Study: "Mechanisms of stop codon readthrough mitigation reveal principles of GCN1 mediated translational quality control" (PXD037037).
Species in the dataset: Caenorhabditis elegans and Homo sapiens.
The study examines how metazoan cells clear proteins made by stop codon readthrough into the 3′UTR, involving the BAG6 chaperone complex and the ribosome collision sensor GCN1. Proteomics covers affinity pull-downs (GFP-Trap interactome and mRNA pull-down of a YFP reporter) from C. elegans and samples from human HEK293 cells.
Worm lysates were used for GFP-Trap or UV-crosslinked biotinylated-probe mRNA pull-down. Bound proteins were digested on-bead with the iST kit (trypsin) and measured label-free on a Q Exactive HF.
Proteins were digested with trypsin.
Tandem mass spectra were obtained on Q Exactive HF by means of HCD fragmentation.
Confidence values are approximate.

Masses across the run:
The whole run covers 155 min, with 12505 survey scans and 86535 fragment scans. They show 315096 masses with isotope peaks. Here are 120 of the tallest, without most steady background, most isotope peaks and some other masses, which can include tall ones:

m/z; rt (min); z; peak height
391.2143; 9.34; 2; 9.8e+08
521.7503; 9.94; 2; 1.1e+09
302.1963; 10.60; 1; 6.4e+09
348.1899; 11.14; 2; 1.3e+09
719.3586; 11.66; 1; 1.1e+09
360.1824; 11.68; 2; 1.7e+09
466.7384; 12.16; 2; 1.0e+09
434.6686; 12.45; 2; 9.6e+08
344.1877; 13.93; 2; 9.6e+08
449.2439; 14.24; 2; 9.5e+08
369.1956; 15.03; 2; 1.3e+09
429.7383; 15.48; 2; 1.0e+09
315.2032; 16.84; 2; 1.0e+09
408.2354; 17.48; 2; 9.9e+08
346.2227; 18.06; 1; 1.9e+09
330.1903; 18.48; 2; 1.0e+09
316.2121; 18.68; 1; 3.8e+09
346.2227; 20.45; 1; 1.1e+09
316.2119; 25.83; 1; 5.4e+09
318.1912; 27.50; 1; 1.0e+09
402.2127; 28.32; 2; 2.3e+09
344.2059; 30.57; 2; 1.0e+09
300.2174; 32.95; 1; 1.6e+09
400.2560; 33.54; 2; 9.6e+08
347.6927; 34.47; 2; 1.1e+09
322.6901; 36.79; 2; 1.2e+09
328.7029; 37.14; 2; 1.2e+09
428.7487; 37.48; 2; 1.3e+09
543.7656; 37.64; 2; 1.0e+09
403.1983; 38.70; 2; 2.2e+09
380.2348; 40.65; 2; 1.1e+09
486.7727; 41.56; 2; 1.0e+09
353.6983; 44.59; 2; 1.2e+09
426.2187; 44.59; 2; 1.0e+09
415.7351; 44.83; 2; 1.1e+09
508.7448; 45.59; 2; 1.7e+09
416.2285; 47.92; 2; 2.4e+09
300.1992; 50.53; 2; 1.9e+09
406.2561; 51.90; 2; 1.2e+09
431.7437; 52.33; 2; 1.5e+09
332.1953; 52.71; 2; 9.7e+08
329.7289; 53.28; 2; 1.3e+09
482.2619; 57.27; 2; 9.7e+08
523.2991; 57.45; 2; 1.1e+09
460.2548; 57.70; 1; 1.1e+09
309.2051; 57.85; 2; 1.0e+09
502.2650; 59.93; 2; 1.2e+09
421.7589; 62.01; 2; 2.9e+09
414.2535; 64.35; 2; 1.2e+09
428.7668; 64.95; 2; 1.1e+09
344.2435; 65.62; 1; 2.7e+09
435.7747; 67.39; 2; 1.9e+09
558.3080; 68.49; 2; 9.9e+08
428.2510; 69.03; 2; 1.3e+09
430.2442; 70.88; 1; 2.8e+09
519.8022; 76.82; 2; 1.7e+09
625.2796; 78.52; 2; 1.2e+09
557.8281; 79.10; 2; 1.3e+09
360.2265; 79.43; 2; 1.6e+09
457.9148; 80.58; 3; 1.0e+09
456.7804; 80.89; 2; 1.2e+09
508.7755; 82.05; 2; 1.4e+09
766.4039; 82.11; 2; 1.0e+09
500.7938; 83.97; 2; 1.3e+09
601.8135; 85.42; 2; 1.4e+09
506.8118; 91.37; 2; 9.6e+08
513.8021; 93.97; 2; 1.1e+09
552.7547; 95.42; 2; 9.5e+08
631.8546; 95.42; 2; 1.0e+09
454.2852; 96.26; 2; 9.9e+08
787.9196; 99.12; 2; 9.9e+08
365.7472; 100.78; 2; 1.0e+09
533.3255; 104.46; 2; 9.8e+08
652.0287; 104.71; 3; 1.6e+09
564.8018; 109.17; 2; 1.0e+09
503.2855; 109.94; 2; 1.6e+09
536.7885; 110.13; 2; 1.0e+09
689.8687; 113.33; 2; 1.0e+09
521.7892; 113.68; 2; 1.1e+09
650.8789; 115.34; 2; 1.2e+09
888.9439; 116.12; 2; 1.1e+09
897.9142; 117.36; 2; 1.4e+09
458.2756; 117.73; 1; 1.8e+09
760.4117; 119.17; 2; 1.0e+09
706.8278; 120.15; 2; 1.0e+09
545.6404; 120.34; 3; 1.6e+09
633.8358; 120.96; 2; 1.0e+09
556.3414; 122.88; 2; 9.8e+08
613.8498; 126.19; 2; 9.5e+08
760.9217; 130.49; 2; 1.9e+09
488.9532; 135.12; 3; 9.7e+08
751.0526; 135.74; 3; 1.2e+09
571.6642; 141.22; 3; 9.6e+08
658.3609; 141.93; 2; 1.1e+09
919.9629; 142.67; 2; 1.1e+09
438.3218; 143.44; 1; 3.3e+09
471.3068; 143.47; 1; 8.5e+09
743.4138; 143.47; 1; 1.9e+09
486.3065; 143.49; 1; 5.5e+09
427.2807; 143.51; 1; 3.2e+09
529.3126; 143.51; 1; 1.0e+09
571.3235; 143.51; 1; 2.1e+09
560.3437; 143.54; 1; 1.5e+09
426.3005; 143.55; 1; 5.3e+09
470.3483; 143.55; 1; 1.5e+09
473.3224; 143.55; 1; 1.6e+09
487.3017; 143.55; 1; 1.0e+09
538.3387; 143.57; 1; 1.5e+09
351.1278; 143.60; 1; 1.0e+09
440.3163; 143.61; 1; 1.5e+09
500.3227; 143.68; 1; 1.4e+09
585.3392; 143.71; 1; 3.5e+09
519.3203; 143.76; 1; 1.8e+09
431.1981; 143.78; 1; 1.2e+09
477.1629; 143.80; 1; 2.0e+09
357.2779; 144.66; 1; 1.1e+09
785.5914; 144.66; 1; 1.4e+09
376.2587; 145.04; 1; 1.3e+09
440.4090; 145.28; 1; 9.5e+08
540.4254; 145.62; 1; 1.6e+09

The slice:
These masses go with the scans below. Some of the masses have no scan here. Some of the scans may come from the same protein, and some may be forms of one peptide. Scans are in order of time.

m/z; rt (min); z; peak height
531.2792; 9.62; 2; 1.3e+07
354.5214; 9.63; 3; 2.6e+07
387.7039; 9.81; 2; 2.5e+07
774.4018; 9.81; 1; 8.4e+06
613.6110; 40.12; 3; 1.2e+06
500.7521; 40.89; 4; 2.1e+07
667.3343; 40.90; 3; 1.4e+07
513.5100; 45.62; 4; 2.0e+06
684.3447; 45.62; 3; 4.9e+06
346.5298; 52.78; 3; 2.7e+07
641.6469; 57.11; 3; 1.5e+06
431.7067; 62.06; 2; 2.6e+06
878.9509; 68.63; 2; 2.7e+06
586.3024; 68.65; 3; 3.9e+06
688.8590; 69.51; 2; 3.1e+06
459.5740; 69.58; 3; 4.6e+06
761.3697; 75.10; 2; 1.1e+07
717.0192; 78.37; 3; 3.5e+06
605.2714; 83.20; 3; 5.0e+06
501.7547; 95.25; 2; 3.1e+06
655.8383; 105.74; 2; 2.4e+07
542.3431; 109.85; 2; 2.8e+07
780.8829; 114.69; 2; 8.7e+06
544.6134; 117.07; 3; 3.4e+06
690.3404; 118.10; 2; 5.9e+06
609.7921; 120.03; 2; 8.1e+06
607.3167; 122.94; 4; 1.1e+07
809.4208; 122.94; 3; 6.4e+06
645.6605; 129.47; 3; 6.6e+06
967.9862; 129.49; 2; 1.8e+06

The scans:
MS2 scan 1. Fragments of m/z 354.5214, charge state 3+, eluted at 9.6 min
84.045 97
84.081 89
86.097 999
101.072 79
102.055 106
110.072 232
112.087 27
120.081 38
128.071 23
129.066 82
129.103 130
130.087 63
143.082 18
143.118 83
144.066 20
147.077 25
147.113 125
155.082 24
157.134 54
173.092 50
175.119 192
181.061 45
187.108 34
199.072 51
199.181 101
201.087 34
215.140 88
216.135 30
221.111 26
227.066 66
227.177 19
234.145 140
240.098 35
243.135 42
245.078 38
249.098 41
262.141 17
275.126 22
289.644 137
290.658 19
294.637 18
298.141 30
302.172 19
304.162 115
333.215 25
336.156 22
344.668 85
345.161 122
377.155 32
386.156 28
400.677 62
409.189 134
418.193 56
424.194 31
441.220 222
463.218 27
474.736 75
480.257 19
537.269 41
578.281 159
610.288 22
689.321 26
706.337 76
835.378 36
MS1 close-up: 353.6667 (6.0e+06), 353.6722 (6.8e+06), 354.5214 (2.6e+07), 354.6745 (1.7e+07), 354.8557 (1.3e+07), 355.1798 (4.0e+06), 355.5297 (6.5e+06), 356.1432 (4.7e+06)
Candidate: ILEQHHER, probability 0.99
Protein: Spectrin beta chain (sma-1, G5EFW3)
Peak labels:
- 175.119: y1
- 304.162: y2
- 441.220: y3
- 221.111: y3²⁺
- 578.281: y4
- 289.644: y4²⁺
- 706.337: y5
- 835.378: y6
- 418.193: y6²⁺
- 474.736: y7²⁺
- 227.177: b2
- 424.194: y3-NH3
- 689.321: y5-NH3
- 344.668: y5-H2O²⁺
- 345.161: y5-NH3²⁺
- 409.189: y6-H2O²⁺
- 199.181: a2
- 215.140: internal LE-CO
- 243.135: internal LE
- 275.126: internal HH
- 84.045: immonium E-H2O
- 86.097: immonium L/I
- 101.072: immonium Q
- 102.055: immonium E
- 110.072: immonium H
- 112.087: immonium R-NH3

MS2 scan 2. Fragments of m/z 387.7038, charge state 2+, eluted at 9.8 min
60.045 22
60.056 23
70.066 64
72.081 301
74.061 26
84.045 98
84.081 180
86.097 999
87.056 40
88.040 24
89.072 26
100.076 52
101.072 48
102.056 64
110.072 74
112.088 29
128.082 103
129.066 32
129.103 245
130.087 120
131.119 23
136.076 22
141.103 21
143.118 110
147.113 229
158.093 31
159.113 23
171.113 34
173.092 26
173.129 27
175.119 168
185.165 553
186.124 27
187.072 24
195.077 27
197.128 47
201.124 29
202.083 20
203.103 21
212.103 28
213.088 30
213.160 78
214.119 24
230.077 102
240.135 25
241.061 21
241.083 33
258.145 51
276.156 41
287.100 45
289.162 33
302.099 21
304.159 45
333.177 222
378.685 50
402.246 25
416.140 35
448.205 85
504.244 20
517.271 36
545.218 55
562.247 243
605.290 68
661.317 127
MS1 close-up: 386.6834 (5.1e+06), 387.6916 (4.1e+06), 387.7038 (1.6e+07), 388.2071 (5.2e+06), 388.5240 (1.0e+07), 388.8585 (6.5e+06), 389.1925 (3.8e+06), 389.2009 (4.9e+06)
Candidate: LVNDGEK, probability 0.99
Protein: Spectrin beta chain (sma-1, G5EFW3)
Peak labels:
- 147.113: y1
- 276.156: y2
- 333.177: y3
- 448.205: y4
- 562.247: y5
- 661.317: y6
- 213.160: b2
- 129.103: y1-H2O
- 130.087: y1-NH3
- 258.145: y2-H2O
- 545.218: y5-NH3
- 185.165: a2
- 186.124: internal VN-CO
- 187.072: internal GE
- 202.083: internal ND-CO
- 214.119: internal VN
- 230.077: internal ND
- 287.100: internal NDG
- 302.099: internal DGE
- 416.140: internal NDGE
- 72.081: immonium V
- 84.045: immonium E-H2O
- 84.081: immonium K-NH3
- 86.097: immonium L/I
- 87.056: immonium N
- 88.040: immonium D
- 102.056: immonium E

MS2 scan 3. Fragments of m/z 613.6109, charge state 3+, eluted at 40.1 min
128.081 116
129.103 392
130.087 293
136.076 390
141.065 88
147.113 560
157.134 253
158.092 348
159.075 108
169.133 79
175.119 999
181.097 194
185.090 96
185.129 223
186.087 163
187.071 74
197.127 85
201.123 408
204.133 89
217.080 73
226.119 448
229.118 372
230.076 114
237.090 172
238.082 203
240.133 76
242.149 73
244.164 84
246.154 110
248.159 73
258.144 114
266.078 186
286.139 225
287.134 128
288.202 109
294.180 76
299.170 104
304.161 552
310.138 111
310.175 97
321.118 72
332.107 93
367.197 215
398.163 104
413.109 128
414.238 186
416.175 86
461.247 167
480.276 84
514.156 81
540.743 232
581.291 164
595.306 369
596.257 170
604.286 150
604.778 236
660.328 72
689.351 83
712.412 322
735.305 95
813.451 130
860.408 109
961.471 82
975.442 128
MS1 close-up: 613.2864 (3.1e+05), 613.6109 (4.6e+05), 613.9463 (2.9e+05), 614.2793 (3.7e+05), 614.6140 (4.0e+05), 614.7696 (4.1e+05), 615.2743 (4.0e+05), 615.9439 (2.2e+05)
Candidate: NALASEDYGNDEDAARK, probability 0.90
Protein: Spectrin beta chain (sma-1, G5EFW3)
Peak labels:
- 147.113: y1
- 689.351: y6
- 975.442: y9
- 735.305: y13²⁺
- 186.087: b2
- 299.170: b3
- 129.103: y1-H2O
- 130.087: y1-NH3
- 158.092: a2
- 136.076: immonium Y

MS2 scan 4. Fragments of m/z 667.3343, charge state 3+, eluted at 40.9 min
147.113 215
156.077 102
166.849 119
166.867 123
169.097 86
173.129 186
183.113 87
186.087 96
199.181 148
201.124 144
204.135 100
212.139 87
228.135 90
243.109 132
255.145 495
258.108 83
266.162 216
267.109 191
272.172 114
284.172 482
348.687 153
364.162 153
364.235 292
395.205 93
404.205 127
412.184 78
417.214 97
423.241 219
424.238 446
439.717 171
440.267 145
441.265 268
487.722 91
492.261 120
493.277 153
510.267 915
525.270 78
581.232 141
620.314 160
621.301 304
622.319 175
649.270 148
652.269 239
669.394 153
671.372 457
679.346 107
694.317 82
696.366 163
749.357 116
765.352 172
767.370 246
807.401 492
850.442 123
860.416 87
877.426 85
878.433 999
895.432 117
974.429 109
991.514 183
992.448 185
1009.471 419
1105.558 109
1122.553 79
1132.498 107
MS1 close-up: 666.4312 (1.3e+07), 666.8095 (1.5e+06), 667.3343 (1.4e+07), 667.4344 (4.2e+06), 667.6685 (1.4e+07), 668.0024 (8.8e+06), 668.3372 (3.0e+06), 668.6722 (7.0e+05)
Candidate: LLHEEGQALNQEQPEHK, probability 0.99
Protein: Spectrin beta chain (sma-1, G5EFW3)
Peak labels:
- 147.113: y1
- 284.172: y2
- 510.267: y4
- 767.370: y6
- 895.432: y7
- 1009.471: y8
- 1122.553: y9
- 364.235: b3
- 493.277: b4
- 622.319: b5
- 679.346: b6
- 807.401: b7
- 404.205: b7²⁺
- 878.433: b8
- 439.717: b8²⁺
- 991.514: b9
- 1105.558: b10
- 266.162: y2-H2O
- 395.205: y3-H2O
- 492.261: y4-H2O
- 620.314: y5-H2O
- 621.301: y5-NH3
- 749.357: y6-H2O
- 992.448: y8-NH3
- 199.181: a2
- 850.442: a8
- 186.087: internal GQ
- 228.135: internal LN
- 243.109: internal NQ
- 258.108: internal QE
- 267.109: internal HE
- 364.162: internal PEH

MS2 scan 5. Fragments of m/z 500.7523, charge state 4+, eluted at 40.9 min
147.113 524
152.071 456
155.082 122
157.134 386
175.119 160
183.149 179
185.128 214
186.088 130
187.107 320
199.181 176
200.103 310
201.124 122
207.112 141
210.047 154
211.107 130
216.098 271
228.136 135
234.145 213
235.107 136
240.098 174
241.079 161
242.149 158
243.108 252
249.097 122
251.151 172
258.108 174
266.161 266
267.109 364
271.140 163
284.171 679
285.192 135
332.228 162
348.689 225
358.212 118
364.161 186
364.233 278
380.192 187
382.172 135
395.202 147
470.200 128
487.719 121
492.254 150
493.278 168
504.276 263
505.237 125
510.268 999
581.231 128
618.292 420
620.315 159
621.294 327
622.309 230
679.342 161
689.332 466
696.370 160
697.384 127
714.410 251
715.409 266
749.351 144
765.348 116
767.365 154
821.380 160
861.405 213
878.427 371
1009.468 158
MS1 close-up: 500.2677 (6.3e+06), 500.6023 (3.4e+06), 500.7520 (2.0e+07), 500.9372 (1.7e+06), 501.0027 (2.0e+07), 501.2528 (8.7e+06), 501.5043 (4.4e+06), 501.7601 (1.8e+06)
Same neutral mass as scan 4, in a different charge state and at about the same time. The peaks in common include that scan's b5, b6, b8, y1, y2, y4, y6 and y8.
Candidate: LLHEEGQALNQEQPEHK, probability 0.99
Protein: Spectrin beta chain (sma-1, G5EFW3)
Peak labels:
- 147.113: y1
- 284.171: y2
- 207.112: y3²⁺
- 510.268: y4
- 767.365: y6
- 1009.468: y8
- 505.237: y8²⁺
- 364.233: b3
- 493.278: b4
- 622.309: b5
- 679.342: b6
- 878.427: b8
- 266.161: y2-H2O
- 395.202: y3-H2O
- 492.254: y4-H2O
- 620.315: y5-H2O
- 621.294: y5-NH3
- 749.351: y6-H2O
- 861.405: b8-NH3
- 199.181: a2
- 364.161: internal PEH
- 380.192: internal LHE

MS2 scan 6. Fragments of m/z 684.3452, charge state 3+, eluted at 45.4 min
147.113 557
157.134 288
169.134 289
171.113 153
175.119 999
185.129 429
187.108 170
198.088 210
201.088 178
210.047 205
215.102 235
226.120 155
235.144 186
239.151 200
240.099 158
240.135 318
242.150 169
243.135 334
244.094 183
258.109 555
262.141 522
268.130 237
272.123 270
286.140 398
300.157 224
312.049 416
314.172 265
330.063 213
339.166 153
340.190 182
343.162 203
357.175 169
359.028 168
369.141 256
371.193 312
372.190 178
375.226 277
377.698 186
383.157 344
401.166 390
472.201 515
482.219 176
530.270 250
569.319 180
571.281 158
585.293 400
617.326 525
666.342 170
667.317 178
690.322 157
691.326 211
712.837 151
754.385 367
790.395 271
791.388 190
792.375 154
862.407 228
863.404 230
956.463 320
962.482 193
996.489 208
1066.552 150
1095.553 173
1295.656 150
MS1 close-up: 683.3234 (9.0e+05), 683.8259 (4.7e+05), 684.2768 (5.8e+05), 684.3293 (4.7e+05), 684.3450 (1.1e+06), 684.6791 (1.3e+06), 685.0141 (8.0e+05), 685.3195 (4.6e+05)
Candidate: KQEQLEAEVNQHGGQIDK, probability 0.99
Protein: Spectrin beta chain (sma-1, G5EFW3)
Peak labels:
- 147.113: y1
- 262.141: y2
- 375.226: y3
- 617.326: y6
- 754.385: y7
- 377.698: y7²⁺
- 996.489: y9
- 1095.553: y10
- 1295.656: y12
- 712.837: y13²⁺
- 314.172: b5²⁺
- 956.463: b8
- 585.293: b10²⁺
- 243.135: y4-H2O²⁺
- 300.157: y6-H2O²⁺
- 239.151: b2-H2O
- 240.135: b2-NH3
- 343.162: internal EVN
- 357.175: internal QID
- 371.193: internal EQL

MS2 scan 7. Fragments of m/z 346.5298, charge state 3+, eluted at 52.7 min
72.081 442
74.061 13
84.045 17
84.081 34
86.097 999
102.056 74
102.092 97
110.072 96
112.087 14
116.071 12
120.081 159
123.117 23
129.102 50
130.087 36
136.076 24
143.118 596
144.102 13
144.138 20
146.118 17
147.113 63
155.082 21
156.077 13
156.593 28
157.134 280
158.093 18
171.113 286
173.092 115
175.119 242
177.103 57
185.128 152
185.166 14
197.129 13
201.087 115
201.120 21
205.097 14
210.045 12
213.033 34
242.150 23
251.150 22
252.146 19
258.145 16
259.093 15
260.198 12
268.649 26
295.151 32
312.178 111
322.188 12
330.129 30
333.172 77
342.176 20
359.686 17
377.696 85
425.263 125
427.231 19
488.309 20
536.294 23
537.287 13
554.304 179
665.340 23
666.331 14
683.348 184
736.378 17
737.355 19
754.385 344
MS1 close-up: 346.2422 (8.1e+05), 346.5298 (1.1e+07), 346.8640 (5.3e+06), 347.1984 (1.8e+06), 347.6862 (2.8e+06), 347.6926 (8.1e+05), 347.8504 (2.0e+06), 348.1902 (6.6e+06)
Candidate: LAVAEELHR, probability 0.99
Protein: Spectrin beta chain (sma-1, G5EFW3)
Peak labels:
- 175.119: y1
- 312.178: y2
- 156.593: y2²⁺
- 425.263: y3
- 554.304: y4
- 683.348: y5
- 342.176: y5²⁺
- 754.385: y6
- 377.696: y6²⁺
- 427.231: y7²⁺
- 185.128: b2
- 158.093: y1-NH3
- 295.151: y2-NH3
- 536.294: y4-H2O
- 268.649: y4-H2O²⁺
- 665.340: y5-H2O
- 333.172: y5-H2O²⁺
- 736.378: y6-H2O
- 737.355: y6-NH3
- 157.134: a2
- 143.118: internal AV-CO
- 171.113: internal AV
- 173.092: internal AE-CO
- 201.087: internal AE
- 242.150: internal AVA
- 251.150: internal LH
- 259.093: internal EE
- 330.129: internal AEE
- 72.081: immonium V
- 84.045: immonium E-H2O
- 86.097: immonium L/I
- 102.056: immonium E
- 110.072: immonium H
- 112.087: immonium R-NH3

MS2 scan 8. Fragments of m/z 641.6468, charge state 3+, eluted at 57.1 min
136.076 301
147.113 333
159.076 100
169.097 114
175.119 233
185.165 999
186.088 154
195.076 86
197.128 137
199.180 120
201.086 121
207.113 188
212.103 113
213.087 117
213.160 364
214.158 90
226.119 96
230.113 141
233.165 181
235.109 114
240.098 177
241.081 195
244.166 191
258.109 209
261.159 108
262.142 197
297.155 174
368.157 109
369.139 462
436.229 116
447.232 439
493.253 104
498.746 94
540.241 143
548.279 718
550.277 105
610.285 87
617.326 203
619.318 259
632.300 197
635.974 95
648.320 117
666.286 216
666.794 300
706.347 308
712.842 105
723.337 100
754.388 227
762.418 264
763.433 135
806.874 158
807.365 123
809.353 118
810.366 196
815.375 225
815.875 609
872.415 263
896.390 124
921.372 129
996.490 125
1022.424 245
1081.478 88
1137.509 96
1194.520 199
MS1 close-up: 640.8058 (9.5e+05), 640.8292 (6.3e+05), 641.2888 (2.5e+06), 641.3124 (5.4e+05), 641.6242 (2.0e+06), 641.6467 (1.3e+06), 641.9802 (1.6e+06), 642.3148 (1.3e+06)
Relative to scan 6, the neutral mass is about 128.10 Da lighter. Shared peaks include that scan's y1, y2, y6, y7, y9 and y13²⁺.
Candidate: QEQLEAEVNQHGGQIDK, probability 0.99
Protein: Spectrin beta chain (sma-1, G5EFW3)
Peak labels:
- 147.113: y1
- 262.142: y2
- 617.326: y6
- 754.388: y7
- 996.490: y9
- 498.746: y9²⁺
- 548.279: y10²⁺
- 648.320: y12²⁺
- 712.842: y13²⁺
- 258.109: b2
- 240.098: b2-H2O
- 241.081: b2-NH3
- 368.157: b3-H2O
- 369.139: b3-NH3
- 610.285: b5-H2O
- 810.366: b7-H2O
- 230.113: a2
- 635.974: parent-NH3³⁺

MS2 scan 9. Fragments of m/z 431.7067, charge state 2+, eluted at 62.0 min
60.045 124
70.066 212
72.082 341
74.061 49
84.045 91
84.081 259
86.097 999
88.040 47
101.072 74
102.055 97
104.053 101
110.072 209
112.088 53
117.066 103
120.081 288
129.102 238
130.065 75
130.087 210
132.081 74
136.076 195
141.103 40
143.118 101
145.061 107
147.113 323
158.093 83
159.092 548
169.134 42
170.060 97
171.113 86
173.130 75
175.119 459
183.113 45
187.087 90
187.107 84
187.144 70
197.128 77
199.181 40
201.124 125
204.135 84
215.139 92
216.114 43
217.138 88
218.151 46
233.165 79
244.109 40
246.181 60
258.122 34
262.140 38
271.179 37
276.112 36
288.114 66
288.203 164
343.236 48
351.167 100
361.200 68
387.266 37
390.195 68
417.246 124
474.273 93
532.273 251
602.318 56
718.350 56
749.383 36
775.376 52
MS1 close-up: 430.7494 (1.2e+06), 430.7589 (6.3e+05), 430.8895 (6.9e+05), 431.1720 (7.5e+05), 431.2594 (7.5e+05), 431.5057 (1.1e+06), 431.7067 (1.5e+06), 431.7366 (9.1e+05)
Candidate: SGWDELR, probability 0.99
Protein: Spectrin beta chain (sma-1, G5EFW3)
Peak labels:
- 175.119: y1
- 288.203: y2
- 417.246: y3
- 532.273: y4
- 718.350: y5
- 775.376: y6
- 145.061: b2
- 158.093: y1-NH3
- 271.179: y2-NH3
- 351.167: y5-NH3²⁺
- 60.045: a1
- 117.066: a2
- 84.045: immonium E-H2O
- 86.097: immonium L/I
- 88.040: immonium D
- 102.055: immonium E
- 112.088: immonium R-NH3
- 159.092: immonium W

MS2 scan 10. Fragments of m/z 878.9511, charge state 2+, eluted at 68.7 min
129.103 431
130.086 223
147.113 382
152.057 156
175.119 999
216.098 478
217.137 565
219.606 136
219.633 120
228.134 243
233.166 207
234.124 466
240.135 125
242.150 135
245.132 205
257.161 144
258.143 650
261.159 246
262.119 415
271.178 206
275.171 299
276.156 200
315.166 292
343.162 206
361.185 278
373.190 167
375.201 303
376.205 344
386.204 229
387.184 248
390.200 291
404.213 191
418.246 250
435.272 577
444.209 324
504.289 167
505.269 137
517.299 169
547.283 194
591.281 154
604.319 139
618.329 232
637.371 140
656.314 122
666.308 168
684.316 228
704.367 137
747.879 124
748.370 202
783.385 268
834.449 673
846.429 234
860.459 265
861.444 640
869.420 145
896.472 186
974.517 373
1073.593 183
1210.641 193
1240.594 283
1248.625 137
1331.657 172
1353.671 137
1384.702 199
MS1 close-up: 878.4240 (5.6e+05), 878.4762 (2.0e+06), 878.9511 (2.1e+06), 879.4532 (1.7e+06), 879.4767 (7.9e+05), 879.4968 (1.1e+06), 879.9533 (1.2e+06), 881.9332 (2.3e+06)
Candidate: MIQSSHVLSQEIQEK, probability 0.99
Protein: Spectrin beta chain (sma-1, G5EFW3)
Peak labels:
- 147.113: y1
- 276.156: y2
- 404.213: y3
- 517.299: y4
- 861.444: y7
- 974.517: y8
- 1073.593: y9
- 1210.641: y10
- 1384.702: y12
- 245.132: b2
- 373.190: b3
- 684.316: b6
- 783.385: b7
- 896.472: b8
- 1240.594: b11
- 1353.671: b12
- 129.103: y1-H2O
- 130.086: y1-NH3
- 258.143: y2-H2O
- 386.204: y3-H2O
- 387.184: y3-NH3
- 747.879: y13-H2O²⁺
- 748.370: y13-NH3²⁺
- 666.308: b6-H2O
- 547.283: b10-H2O²⁺
- 217.137: a2
- 656.314: a6

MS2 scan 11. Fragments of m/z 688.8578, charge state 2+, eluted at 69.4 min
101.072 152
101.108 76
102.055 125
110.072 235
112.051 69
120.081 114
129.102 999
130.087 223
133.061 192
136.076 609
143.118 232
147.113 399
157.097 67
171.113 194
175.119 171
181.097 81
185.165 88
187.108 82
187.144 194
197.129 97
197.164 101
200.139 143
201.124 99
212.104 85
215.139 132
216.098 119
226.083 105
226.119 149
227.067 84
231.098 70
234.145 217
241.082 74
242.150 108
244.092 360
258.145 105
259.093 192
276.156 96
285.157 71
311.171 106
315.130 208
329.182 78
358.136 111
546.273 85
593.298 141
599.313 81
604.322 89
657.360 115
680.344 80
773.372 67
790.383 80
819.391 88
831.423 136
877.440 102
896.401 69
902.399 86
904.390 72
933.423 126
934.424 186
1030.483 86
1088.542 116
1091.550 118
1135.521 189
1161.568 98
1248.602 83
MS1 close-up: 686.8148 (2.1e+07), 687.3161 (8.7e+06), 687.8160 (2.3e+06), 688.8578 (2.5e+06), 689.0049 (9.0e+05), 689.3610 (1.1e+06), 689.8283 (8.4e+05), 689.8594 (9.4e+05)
Candidate: KLEESWEQLSK, probability 0.99
Protein: Spectrin beta chain (sma-1, G5EFW3)
Peak labels:
- 147.113: y1
- 234.145: y2
- 604.322: y5
- 877.440: y7
- 1135.521: y9
- 1248.602: y10
- 773.372: b6
- 1030.483: b8
- 129.102: y1-H2O
- 130.087: y1-NH3
- 101.108: a1
- 680.344: parent-NH3²⁺
- 101.072: immonium Q
- 102.055: immonium E

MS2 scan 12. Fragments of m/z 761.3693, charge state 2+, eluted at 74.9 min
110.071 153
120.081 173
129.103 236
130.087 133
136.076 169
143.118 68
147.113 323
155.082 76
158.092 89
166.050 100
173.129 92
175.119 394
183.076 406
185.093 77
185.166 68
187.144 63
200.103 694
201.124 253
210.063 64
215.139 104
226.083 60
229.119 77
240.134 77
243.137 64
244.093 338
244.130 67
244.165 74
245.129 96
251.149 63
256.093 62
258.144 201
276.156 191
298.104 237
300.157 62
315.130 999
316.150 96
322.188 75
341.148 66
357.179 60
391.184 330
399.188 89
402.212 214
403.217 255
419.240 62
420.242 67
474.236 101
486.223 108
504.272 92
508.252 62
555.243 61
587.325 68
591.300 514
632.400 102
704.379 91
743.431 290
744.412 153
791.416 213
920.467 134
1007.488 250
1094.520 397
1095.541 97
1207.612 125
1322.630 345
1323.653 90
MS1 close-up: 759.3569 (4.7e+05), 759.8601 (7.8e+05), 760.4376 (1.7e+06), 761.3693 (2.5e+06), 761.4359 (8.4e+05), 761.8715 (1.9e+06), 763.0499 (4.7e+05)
Candidate: AQDLSSESISIDEK, probability 0.99
Protein: Spectrin beta chain (sma-1, G5EFW3)
Peak labels:
- 147.113: y1
- 276.156: y2
- 391.184: y3
- 504.272: y4
- 591.300: y5
- 704.379: y6
- 791.416: y7
- 920.467: y8
- 1007.488: y9
- 1094.520: y10
- 1207.612: y11
- 1322.630: y12
- 200.103: b2
- 315.130: b3
- 129.103: y1-H2O
- 130.087: y1-NH3
- 258.144: y2-H2O
- 183.076: b2-NH3
- 298.104: b3-NH3
- 173.129: internal LS-CO
- 201.124: internal LS
- 229.119: internal DL
- 244.093: internal QD
- 316.150: internal DLS
- 357.179: internal QDL

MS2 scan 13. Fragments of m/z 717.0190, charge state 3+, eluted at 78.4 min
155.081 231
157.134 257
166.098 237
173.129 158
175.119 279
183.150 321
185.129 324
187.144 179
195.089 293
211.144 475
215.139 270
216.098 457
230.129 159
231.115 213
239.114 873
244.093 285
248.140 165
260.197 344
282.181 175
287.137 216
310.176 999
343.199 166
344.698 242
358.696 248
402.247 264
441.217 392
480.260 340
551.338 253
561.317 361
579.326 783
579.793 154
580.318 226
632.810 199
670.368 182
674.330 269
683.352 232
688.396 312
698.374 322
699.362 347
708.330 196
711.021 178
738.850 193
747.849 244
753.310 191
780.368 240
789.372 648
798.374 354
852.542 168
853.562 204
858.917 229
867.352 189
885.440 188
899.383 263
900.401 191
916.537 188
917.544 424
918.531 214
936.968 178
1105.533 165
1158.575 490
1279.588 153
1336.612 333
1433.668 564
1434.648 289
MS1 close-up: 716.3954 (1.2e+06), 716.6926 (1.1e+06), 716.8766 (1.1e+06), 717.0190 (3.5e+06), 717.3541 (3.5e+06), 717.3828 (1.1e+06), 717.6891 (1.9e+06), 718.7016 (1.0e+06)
Candidate: HTIQVHPGSSGYTETLMYK, probability 0.99
Protein: Spectrin beta chain (sma-1, G5EFW3)
Peak labels:
- 310.176: y2
- 441.217: y3
- 885.440: y7
- 1105.533: y9
- 1279.588: y11
- 1336.612: y12
- 1433.668: y13
- 239.114: b2
- 480.260: b4
- 579.326: b5
- 358.696: b6²⁺
- 632.810: b12²⁺
- 747.849: b14²⁺
- 798.374: b15²⁺
- 708.330: y13-H2O²⁺
- 561.317: b5-H2O
- 698.374: b6-H2O
- 699.362: b6-NH3
- 674.330: b13-H2O²⁺
- 738.850: b14-H2O²⁺
- 789.372: b15-H2O²⁺
- 711.021: parent-H2O³⁺
- 155.081: internal PG
- 187.144: internal TI-CO
- 215.139: internal TI
- 343.199: internal TIQ

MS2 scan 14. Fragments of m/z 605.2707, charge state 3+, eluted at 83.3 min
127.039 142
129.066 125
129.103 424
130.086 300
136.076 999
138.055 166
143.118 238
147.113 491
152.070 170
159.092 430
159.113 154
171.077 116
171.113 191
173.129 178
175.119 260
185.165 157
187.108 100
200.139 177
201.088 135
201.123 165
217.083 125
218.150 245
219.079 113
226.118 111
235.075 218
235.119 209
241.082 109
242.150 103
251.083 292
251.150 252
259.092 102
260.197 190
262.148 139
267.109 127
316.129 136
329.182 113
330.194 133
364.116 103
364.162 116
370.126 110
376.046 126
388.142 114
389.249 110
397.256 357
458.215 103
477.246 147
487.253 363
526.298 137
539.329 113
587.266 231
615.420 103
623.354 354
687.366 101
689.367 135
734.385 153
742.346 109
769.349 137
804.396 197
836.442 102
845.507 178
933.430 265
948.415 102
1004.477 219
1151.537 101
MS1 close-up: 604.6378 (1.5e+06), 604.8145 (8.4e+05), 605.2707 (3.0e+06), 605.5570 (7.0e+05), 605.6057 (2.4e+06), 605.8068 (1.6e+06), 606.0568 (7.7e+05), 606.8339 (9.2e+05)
Candidate: VAM[Oxidation]SEEFAEDYEHLK, probability 0.99
Protein: Spectrin beta chain (sma-1, G5EFW3)
Peak labels:
- 147.113: y1
- 260.197: y2
- 397.256: y3
- 526.298: y4
- 689.367: y5
- 804.396: y6
- 933.430: y7
- 1004.477: y8
- 1151.537: y9
- 171.113: b2
- 129.103: y1-H2O
- 130.086: y1-NH3
- 458.215: y7-H2O²⁺
- 143.118: a2
- 364.116: internal M[Oxidation]SE
- 136.076: immonium Y

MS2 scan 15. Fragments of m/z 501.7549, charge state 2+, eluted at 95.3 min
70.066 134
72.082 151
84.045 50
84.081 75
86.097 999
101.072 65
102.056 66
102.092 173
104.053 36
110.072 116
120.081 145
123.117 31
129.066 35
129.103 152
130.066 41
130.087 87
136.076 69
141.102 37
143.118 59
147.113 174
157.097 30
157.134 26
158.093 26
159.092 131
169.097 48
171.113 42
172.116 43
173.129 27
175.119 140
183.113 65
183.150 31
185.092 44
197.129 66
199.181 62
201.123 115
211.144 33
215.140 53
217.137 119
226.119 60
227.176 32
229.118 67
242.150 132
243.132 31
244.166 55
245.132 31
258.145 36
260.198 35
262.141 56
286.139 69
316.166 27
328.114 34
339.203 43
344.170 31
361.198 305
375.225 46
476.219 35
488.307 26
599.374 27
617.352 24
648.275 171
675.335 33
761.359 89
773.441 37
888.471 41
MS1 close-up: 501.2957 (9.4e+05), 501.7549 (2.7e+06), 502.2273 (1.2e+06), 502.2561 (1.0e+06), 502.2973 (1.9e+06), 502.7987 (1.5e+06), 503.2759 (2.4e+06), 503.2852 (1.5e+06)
Candidate: AGLLGDDWR, probability 0.99
Protein: Spectrin beta chain (sma-1, G5EFW3)
Peak labels:
- 175.119: y1
- 361.198: y2
- 648.275: y5
- 761.359: y6
- 129.066: b2
- 242.150: b3
- 158.093: y1-NH3
- 344.170: y2-NH3
- 101.072: a2
- 143.118: internal GL-CO
- 171.113: internal GL
- 199.181: internal LL-CO
- 227.176: internal LL
- 286.139: internal LGD
- 86.097: immonium L/I
- 159.092: immonium W

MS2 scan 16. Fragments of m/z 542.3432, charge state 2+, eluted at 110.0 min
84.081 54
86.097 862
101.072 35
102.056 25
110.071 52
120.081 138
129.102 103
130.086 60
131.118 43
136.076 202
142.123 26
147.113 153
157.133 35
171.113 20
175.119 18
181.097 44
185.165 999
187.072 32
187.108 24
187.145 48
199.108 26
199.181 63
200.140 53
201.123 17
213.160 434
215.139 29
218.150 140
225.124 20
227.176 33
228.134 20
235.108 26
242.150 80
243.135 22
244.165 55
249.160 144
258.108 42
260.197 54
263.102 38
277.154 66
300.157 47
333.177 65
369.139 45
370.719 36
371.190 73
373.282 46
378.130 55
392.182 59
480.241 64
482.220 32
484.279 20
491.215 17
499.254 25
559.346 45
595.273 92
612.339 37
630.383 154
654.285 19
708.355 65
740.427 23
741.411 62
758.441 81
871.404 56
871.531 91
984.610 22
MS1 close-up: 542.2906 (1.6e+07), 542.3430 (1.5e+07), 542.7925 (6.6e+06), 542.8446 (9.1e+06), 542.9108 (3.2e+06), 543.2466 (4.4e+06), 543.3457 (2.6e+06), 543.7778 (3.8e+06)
Candidate: VLLQAGELIK, probability 0.99
Protein: Spectrin beta chain (sma-1, G5EFW3)
Peak labels:
- 147.113: y1
- 260.197: y2
- 373.282: y3
- 559.346: y5
- 630.383: y6
- 758.441: y7
- 871.531: y8
- 984.610: y9
- 213.160: b2
- 129.102: y1-H2O
- 130.086: y1-NH3
- 740.427: y7-H2O
- 741.411: y7-NH3
- 370.719: y7-H2O²⁺
- 185.165: a2
- 187.072: internal GE
- 199.181: internal LL-CO
- 215.139: internal EL-CO
- 225.124: internal EL-H2O
- 227.176: internal LL
- 242.150: internal LQ
- 243.135: internal EL
- 258.108: internal AGE
- 300.157: internal GEL
- 371.190: internal AGEL
- 84.081: immonium K-NH3
- 86.097: immonium L/I
- 101.072: immonium Q
- 102.056: immonium E

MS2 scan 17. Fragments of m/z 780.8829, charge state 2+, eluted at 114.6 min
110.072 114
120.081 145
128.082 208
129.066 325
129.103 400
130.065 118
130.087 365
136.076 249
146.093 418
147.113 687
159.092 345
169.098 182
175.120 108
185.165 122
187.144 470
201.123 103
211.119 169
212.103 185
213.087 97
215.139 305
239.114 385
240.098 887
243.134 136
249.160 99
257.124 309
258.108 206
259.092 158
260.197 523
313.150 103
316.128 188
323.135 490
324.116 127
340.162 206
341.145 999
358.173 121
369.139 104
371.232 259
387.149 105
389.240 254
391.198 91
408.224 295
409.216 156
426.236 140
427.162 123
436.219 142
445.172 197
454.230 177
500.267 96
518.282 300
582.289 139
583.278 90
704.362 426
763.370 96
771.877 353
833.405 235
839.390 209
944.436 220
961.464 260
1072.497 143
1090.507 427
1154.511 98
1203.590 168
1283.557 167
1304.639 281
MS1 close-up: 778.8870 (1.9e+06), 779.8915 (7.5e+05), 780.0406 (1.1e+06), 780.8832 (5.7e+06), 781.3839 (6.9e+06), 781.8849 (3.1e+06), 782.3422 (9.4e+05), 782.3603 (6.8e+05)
Candidate: QQTLEQEWEELK, probability 0.99
Protein: Spectrin beta chain (sma-1, G5EFW3)
Peak labels:
- 147.113: y1
- 260.197: y2
- 389.240: y3
- 518.282: y4
- 704.362: y5
- 833.405: y6
- 961.464: y7
- 1090.507: y8
- 1203.590: y9
- 1304.639: y10
- 257.124: b2
- 358.173: b3
- 129.103: y1-H2O
- 130.087: y1-NH3
- 371.232: y3-H2O
- 500.267: y4-H2O
- 944.436: y7-NH3
- 1072.497: y8-H2O
- 239.114: b2-H2O
- 240.098: b2-NH3
- 340.162: b3-H2O
- 341.145: b3-NH3
- 454.230: b4-NH3
- 582.289: b5-H2O
- 583.278: b5-NH3
- 839.390: b7-H2O
- 1154.511: b9-H2O
- 1283.557: b10-H2O
- 771.877: parent-H2O²⁺
- 187.144: internal TL-CO
- 215.139: internal TL
- 243.134: internal LE
- 258.108: internal EQ
- 259.092: internal EE
- 316.128: internal EW
- 369.139: internal EQE-H2O
- 387.149: internal EQE
- 427.162: internal EWE-H2O
- 445.172: internal EWE
- 159.092: immonium W

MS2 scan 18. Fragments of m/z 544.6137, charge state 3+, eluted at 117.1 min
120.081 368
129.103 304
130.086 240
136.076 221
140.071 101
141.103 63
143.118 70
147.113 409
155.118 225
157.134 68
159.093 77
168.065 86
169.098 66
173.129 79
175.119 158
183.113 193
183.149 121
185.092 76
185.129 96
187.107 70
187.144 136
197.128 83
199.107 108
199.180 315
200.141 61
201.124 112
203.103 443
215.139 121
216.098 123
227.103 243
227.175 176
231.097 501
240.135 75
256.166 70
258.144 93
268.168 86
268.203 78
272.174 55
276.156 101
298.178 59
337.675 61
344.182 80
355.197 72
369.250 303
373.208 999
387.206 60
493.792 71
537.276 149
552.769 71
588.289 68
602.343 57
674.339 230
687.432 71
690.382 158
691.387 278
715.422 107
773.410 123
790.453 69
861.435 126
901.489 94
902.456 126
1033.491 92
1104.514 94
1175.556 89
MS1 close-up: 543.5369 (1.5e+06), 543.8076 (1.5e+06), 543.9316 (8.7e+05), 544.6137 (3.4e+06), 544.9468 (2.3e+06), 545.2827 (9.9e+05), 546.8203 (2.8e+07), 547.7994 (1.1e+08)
Candidate: TELLAAMEVHTFNR, probability 0.99
Protein: Spectrin beta chain (sma-1, G5EFW3)
Peak labels:
- 175.119: y1
- 537.276: y4
- 674.339: y5
- 337.675: y5²⁺
- 773.410: y6
- 387.206: y6²⁺
- 902.456: y7
- 1033.491: y8
- 1104.514: y9
- 552.769: y9²⁺
- 1175.556: y10
- 588.289: y10²⁺
- 231.097: b2
- 344.182: b3
- 203.103: a2
- 256.166: internal LAA
- 369.250: internal LLAA
- 120.081: immonium F

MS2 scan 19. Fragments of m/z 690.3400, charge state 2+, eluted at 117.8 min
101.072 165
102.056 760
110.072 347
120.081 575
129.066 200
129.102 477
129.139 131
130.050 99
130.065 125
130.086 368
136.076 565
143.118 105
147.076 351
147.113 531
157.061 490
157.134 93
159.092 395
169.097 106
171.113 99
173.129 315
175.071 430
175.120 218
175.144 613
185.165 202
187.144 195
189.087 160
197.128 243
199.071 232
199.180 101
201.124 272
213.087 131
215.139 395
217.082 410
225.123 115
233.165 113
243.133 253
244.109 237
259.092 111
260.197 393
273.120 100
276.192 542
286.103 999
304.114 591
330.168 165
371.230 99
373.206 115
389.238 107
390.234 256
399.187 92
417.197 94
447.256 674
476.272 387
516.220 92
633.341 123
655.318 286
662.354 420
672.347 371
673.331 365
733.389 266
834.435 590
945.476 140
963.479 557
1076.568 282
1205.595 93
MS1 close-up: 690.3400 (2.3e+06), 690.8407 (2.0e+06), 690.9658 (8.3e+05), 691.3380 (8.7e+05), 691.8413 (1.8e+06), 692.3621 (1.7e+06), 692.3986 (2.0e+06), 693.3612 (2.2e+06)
Candidate: SSELETAWSELK, probability 0.99
Protein: Spectrin beta chain (sma-1, G5EFW3)
Peak labels:
- 147.113: y1
- 260.197: y2
- 389.238: y3
- 476.272: y4
- 662.354: y5
- 733.389: y6
- 834.435: y7
- 963.479: y8
- 1076.568: y9
- 1205.595: y10
- 175.071: b2
- 304.114: b3
- 417.197: b4
- 129.102: y1-H2O
- 130.086: y1-NH3
- 371.230: y3-H2O
- 945.476: y8-H2O
- 157.061: b2-H2O
- 286.103: b3-H2O
- 399.187: b4-H2O
- 147.076: a2
- 189.087: internal SE-CO
- 199.071: internal SE-H2O
- 215.139: internal EL-CO
- 217.082: internal SE
- 225.123: internal EL-H2O
- 243.133: internal EL
- 330.168: internal SEL
- 102.056: immonium E
- 159.092: immonium W

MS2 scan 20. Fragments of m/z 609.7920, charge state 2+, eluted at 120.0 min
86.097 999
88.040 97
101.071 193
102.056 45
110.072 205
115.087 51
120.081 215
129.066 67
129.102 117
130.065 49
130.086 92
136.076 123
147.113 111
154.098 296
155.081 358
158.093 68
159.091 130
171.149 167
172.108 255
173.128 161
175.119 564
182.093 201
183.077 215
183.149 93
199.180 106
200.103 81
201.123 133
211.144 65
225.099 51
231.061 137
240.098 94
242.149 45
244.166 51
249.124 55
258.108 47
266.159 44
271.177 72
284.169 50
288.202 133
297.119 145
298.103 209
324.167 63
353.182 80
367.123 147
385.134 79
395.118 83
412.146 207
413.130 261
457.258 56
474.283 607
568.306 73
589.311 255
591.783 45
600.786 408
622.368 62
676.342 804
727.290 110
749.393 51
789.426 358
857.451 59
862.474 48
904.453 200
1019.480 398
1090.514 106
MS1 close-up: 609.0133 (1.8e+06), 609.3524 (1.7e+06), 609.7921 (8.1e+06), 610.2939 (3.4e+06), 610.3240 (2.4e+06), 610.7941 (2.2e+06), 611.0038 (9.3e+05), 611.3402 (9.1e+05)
Candidate: QADDLSDWLR, probability 0.99
Protein: Spectrin beta chain (sma-1, G5EFW3)
Peak labels:
- 175.119: y1
- 288.202: y2
- 474.283: y3
- 589.311: y4
- 676.342: y5
- 789.426: y6
- 904.453: y7
- 1019.480: y8
- 1090.514: y9
- 200.103: b2
- 158.093: y1-NH3
- 271.177: y2-NH3
- 457.258: y3-NH3
- 182.093: b2-H2O
- 183.077: b2-NH3
- 297.119: b3-H2O
- 298.103: b3-NH3
- 412.146: b4-H2O
- 413.130: b4-NH3
- 727.290: b7-H2O
- 101.071: a1
- 172.108: a2
- 600.786: parent-H2O²⁺
- 173.128: internal LS-CO
- 201.123: internal LS
- 231.061: internal DD
- 86.097: immonium L/I
- 88.040: immonium D
- 159.091: immonium W

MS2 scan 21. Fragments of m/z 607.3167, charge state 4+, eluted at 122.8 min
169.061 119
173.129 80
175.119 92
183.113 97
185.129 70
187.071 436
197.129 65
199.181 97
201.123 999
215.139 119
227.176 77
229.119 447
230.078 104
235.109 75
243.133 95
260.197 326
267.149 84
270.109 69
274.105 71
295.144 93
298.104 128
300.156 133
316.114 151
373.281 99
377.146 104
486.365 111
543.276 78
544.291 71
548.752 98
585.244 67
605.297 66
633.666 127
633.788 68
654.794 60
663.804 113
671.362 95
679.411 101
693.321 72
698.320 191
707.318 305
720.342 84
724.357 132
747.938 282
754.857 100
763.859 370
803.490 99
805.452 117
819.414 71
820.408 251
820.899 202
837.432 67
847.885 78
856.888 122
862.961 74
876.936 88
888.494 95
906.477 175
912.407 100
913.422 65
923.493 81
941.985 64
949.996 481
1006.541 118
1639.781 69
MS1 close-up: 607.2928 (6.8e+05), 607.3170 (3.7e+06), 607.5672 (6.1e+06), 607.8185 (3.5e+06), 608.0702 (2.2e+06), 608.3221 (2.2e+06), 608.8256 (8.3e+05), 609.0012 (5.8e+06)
Candidate: VEGELSSDDHGRDILSTELLIK, probability 0.99
Protein: Spectrin beta chain (sma-1, G5EFW3)
Peak labels:
- 260.197: y2
- 373.281: y3
- 486.365: y4
- 803.490: y7
- 679.411: y12²⁺
- 747.938: y13²⁺
- 805.452: y14²⁺
- 862.961: y15²⁺
- 906.477: y16²⁺
- 949.996: y17²⁺
- 633.666: y17³⁺
- 1006.541: y18²⁺
- 671.362: y18³⁺
- 229.119: b2
- 201.123: a2
- 298.104: internal EGE-H2O
- 300.156: internal GEL
- 316.114: internal EGE

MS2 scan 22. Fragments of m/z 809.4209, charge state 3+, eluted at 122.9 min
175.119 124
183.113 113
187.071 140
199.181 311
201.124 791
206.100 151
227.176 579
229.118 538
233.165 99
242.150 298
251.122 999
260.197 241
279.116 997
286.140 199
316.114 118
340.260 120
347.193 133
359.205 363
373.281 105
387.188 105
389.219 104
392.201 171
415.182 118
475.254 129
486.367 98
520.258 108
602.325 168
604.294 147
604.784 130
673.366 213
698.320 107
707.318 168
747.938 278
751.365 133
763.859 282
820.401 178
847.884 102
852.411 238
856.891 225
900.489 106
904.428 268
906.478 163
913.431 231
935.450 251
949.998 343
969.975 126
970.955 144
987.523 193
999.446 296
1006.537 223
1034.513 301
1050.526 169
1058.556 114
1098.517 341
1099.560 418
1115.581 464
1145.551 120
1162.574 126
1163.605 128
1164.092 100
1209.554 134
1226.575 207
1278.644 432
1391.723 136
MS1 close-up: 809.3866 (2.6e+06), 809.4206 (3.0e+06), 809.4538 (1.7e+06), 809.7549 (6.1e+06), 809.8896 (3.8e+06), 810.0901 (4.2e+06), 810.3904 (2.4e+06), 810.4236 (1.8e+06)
The same neutral mass as scan 21, at another charge and at about the same time. The peaks in common include that scan's b2, y2, y3, y4, y13²⁺, y16²⁺, y17²⁺ and y18²⁺.
Candidate: VEGELSSDDHGRDILSTELLIK, probability 0.90
Protein: Spectrin beta chain (sma-1, G5EFW3)
Peak labels:
- 260.197: y2
- 373.281: y3
- 486.367: y4
- 747.938: y13²⁺
- 906.478: y16²⁺
- 949.998: y17²⁺
- 1006.537: y18²⁺
- 1099.560: y20²⁺
- 1164.092: y21²⁺
- 229.118: b2
- 286.140: b3
- 415.182: b4
- 970.955: b18²⁺
- 201.124: a2
- 387.188: a4
- 316.114: internal EGE
- 340.260: internal LLI
Probably mixed in: MFIQVM[Oxidation]TFEQAEK [z=2] - b2 279.116, y3 347.193, b3 392.201, y4 475.254, b4 520.258, y5 604.294, y6 751.365, y7 852.411, y8 999.446, y9 1098.517, y10 1226.575

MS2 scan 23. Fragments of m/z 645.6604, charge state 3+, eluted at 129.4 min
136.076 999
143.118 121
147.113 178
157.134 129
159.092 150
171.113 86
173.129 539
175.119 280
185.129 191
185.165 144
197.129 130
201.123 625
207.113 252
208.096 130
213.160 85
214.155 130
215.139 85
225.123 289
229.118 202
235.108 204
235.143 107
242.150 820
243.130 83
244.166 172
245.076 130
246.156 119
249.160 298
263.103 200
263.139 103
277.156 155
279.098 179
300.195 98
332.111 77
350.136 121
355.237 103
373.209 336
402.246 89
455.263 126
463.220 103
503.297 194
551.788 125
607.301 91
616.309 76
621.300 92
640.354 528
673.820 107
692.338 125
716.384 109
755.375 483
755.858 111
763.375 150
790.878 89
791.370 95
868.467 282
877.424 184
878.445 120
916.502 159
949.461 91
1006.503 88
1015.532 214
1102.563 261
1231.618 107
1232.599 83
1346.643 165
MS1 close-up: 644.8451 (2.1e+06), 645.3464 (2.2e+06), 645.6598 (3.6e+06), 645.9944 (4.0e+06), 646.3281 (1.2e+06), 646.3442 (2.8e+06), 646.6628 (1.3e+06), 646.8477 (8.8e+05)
Candidate: LQLAYDESFLDHTNLR, probability 0.99
Protein: Spectrin beta chain (sma-1, G5EFW3)
Peak labels:
- 175.119: y1
- 402.246: y3
- 503.297: y4
- 640.354: y5
- 755.375: y6
- 868.467: y7
- 1015.532: y8
- 1102.563: y9
- 551.788: y9²⁺
- 1231.618: y10
- 616.309: y10²⁺
- 1346.643: y11
- 673.820: y11²⁺
- 790.878: y13²⁺
- 242.150: b2
- 355.237: b3
- 607.301: y10-H2O²⁺
- 225.123: b2-NH3
- 214.155: a2
- 157.134: internal LA-CO
- 185.129: internal LA
- 207.113: internal AY-CO
- 235.108: internal AY
- 245.076: internal DE
- 279.098: internal YD
- 332.111: internal DES
- 350.136: internal AYD
- 463.220: internal LAYD
- 136.076: immonium Y
Probably mixed in: DLLWAAPYDAR [z=2] - b2 229.118, y2 246.156, y5 621.300, y6 692.338, y7 763.375, y8 949.461

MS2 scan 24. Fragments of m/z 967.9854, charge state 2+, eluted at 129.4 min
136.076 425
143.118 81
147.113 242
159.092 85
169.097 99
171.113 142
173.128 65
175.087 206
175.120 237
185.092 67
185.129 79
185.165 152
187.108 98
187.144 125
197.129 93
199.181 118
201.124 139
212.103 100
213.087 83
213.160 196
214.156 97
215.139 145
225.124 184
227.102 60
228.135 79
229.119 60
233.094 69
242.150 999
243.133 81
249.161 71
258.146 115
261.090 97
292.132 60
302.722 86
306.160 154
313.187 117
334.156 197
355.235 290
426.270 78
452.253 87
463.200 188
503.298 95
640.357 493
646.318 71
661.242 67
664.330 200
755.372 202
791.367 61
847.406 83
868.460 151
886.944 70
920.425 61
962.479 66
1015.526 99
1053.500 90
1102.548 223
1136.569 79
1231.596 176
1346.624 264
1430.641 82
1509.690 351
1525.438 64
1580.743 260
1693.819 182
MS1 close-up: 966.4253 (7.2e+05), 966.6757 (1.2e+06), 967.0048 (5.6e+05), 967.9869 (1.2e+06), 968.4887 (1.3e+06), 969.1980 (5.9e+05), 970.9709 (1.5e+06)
Same neutral mass as scan 23, at another charge and at about the same time. Shared peaks include that scan's y4, y5, y6, y7, y8, y9, y10 and y11.
Candidate: LQLAYDESFLDHTNLR, probability 0.99
Protein: Spectrin beta chain (sma-1, G5EFW3)
Peak labels:
- 175.120: y1
- 503.298: y4
- 640.357: y5
- 755.372: y6
- 868.460: y7
- 1015.526: y8
- 1102.548: y9
- 1231.596: y10
- 1346.624: y11
- 1509.690: y12
- 1580.743: y13
- 1693.819: y14
- 847.406: y14²⁺
- 242.150: b2
- 355.235: b3
- 426.270: b4
- 920.425: b8
- 225.124: b2-NH3
- 214.156: a2
- 185.129: internal LA
- 201.124: internal LD-CO
- 228.135: internal NL
- 229.119: internal LD
- 313.187: internal QLA
- 136.076: immonium Y

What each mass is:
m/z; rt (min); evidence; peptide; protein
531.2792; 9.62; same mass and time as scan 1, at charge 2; ILEQHHER; sma-1
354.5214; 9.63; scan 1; ILEQHHER; sma-1
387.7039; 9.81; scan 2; LVNDGEK; sma-1
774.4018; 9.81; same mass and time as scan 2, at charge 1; LVNDGEK; sma-1
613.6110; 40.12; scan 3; NALASEDYGNDEDAARK; sma-1
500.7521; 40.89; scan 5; LLHEEGQALNQEQPEHK; sma-1
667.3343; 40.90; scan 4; LLHEEGQALNQEQPEHK; sma-1
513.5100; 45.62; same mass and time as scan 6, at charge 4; KQEQLEAEVNQHGGQIDK; sma-1
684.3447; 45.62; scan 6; KQEQLEAEVNQHGGQIDK; sma-1
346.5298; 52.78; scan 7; LAVAEELHR; sma-1
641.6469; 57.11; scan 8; QEQLEAEVNQHGGQIDK; sma-1
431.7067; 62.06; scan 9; SGWDELR; sma-1
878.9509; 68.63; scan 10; MIQSSHVLSQEIQEK; sma-1
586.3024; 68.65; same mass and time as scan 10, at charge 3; MIQSSHVLSQEIQEK; sma-1
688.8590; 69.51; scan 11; KLEESWEQLSK; sma-1
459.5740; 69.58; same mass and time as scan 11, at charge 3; KLEESWEQLSK; sma-1
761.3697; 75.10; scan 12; AQDLSSESISIDEK; sma-1
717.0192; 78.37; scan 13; HTIQVHPGSSGYTETLMYK; sma-1
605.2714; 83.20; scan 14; VAM[Oxidation]SEEFAEDYEHLK; sma-1
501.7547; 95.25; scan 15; AGLLGDDWR; sma-1
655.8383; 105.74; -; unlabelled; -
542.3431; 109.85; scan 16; VLLQAGELIK; sma-1
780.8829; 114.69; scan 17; QQTLEQEWEELK; sma-1
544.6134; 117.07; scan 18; TELLAAMEVHTFNR; sma-1
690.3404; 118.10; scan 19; SSELETAWSELK; sma-1
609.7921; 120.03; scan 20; QADDLSDWLR; sma-1
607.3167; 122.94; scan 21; VEGELSSDDHGRDILSTELLIK; sma-1
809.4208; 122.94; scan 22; VEGELSSDDHGRDILSTELLIK; sma-1
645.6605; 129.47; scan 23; LQLAYDESFLDHTNLR; sma-1
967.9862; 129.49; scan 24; LQLAYDESFLDHTNLR; sma-1

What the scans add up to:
- Scans 1, 2, 3, 4, 5, 6, 7, 8, 9, 10, 11, 12, 13, 14, 15, 16, 17, 18, 19, 20, 21, 22, 23 and 24: 21 peptides of Spectrin beta chain (sma-1, G5EFW3). These scans cover residues 1704-1731, 1744-1755, 1790-1806, 1897-1911, 1977-1985, 2062-2073, 2146-2152, 2325-2338, 2507-2520, 2596-2606, 2657-2664, 2677-2693, 2851-2866, 2916-2922, 2955-2976, 3262-3271, 3536-3550, 3596-3604 and 4065-4083 of its 4166 residues.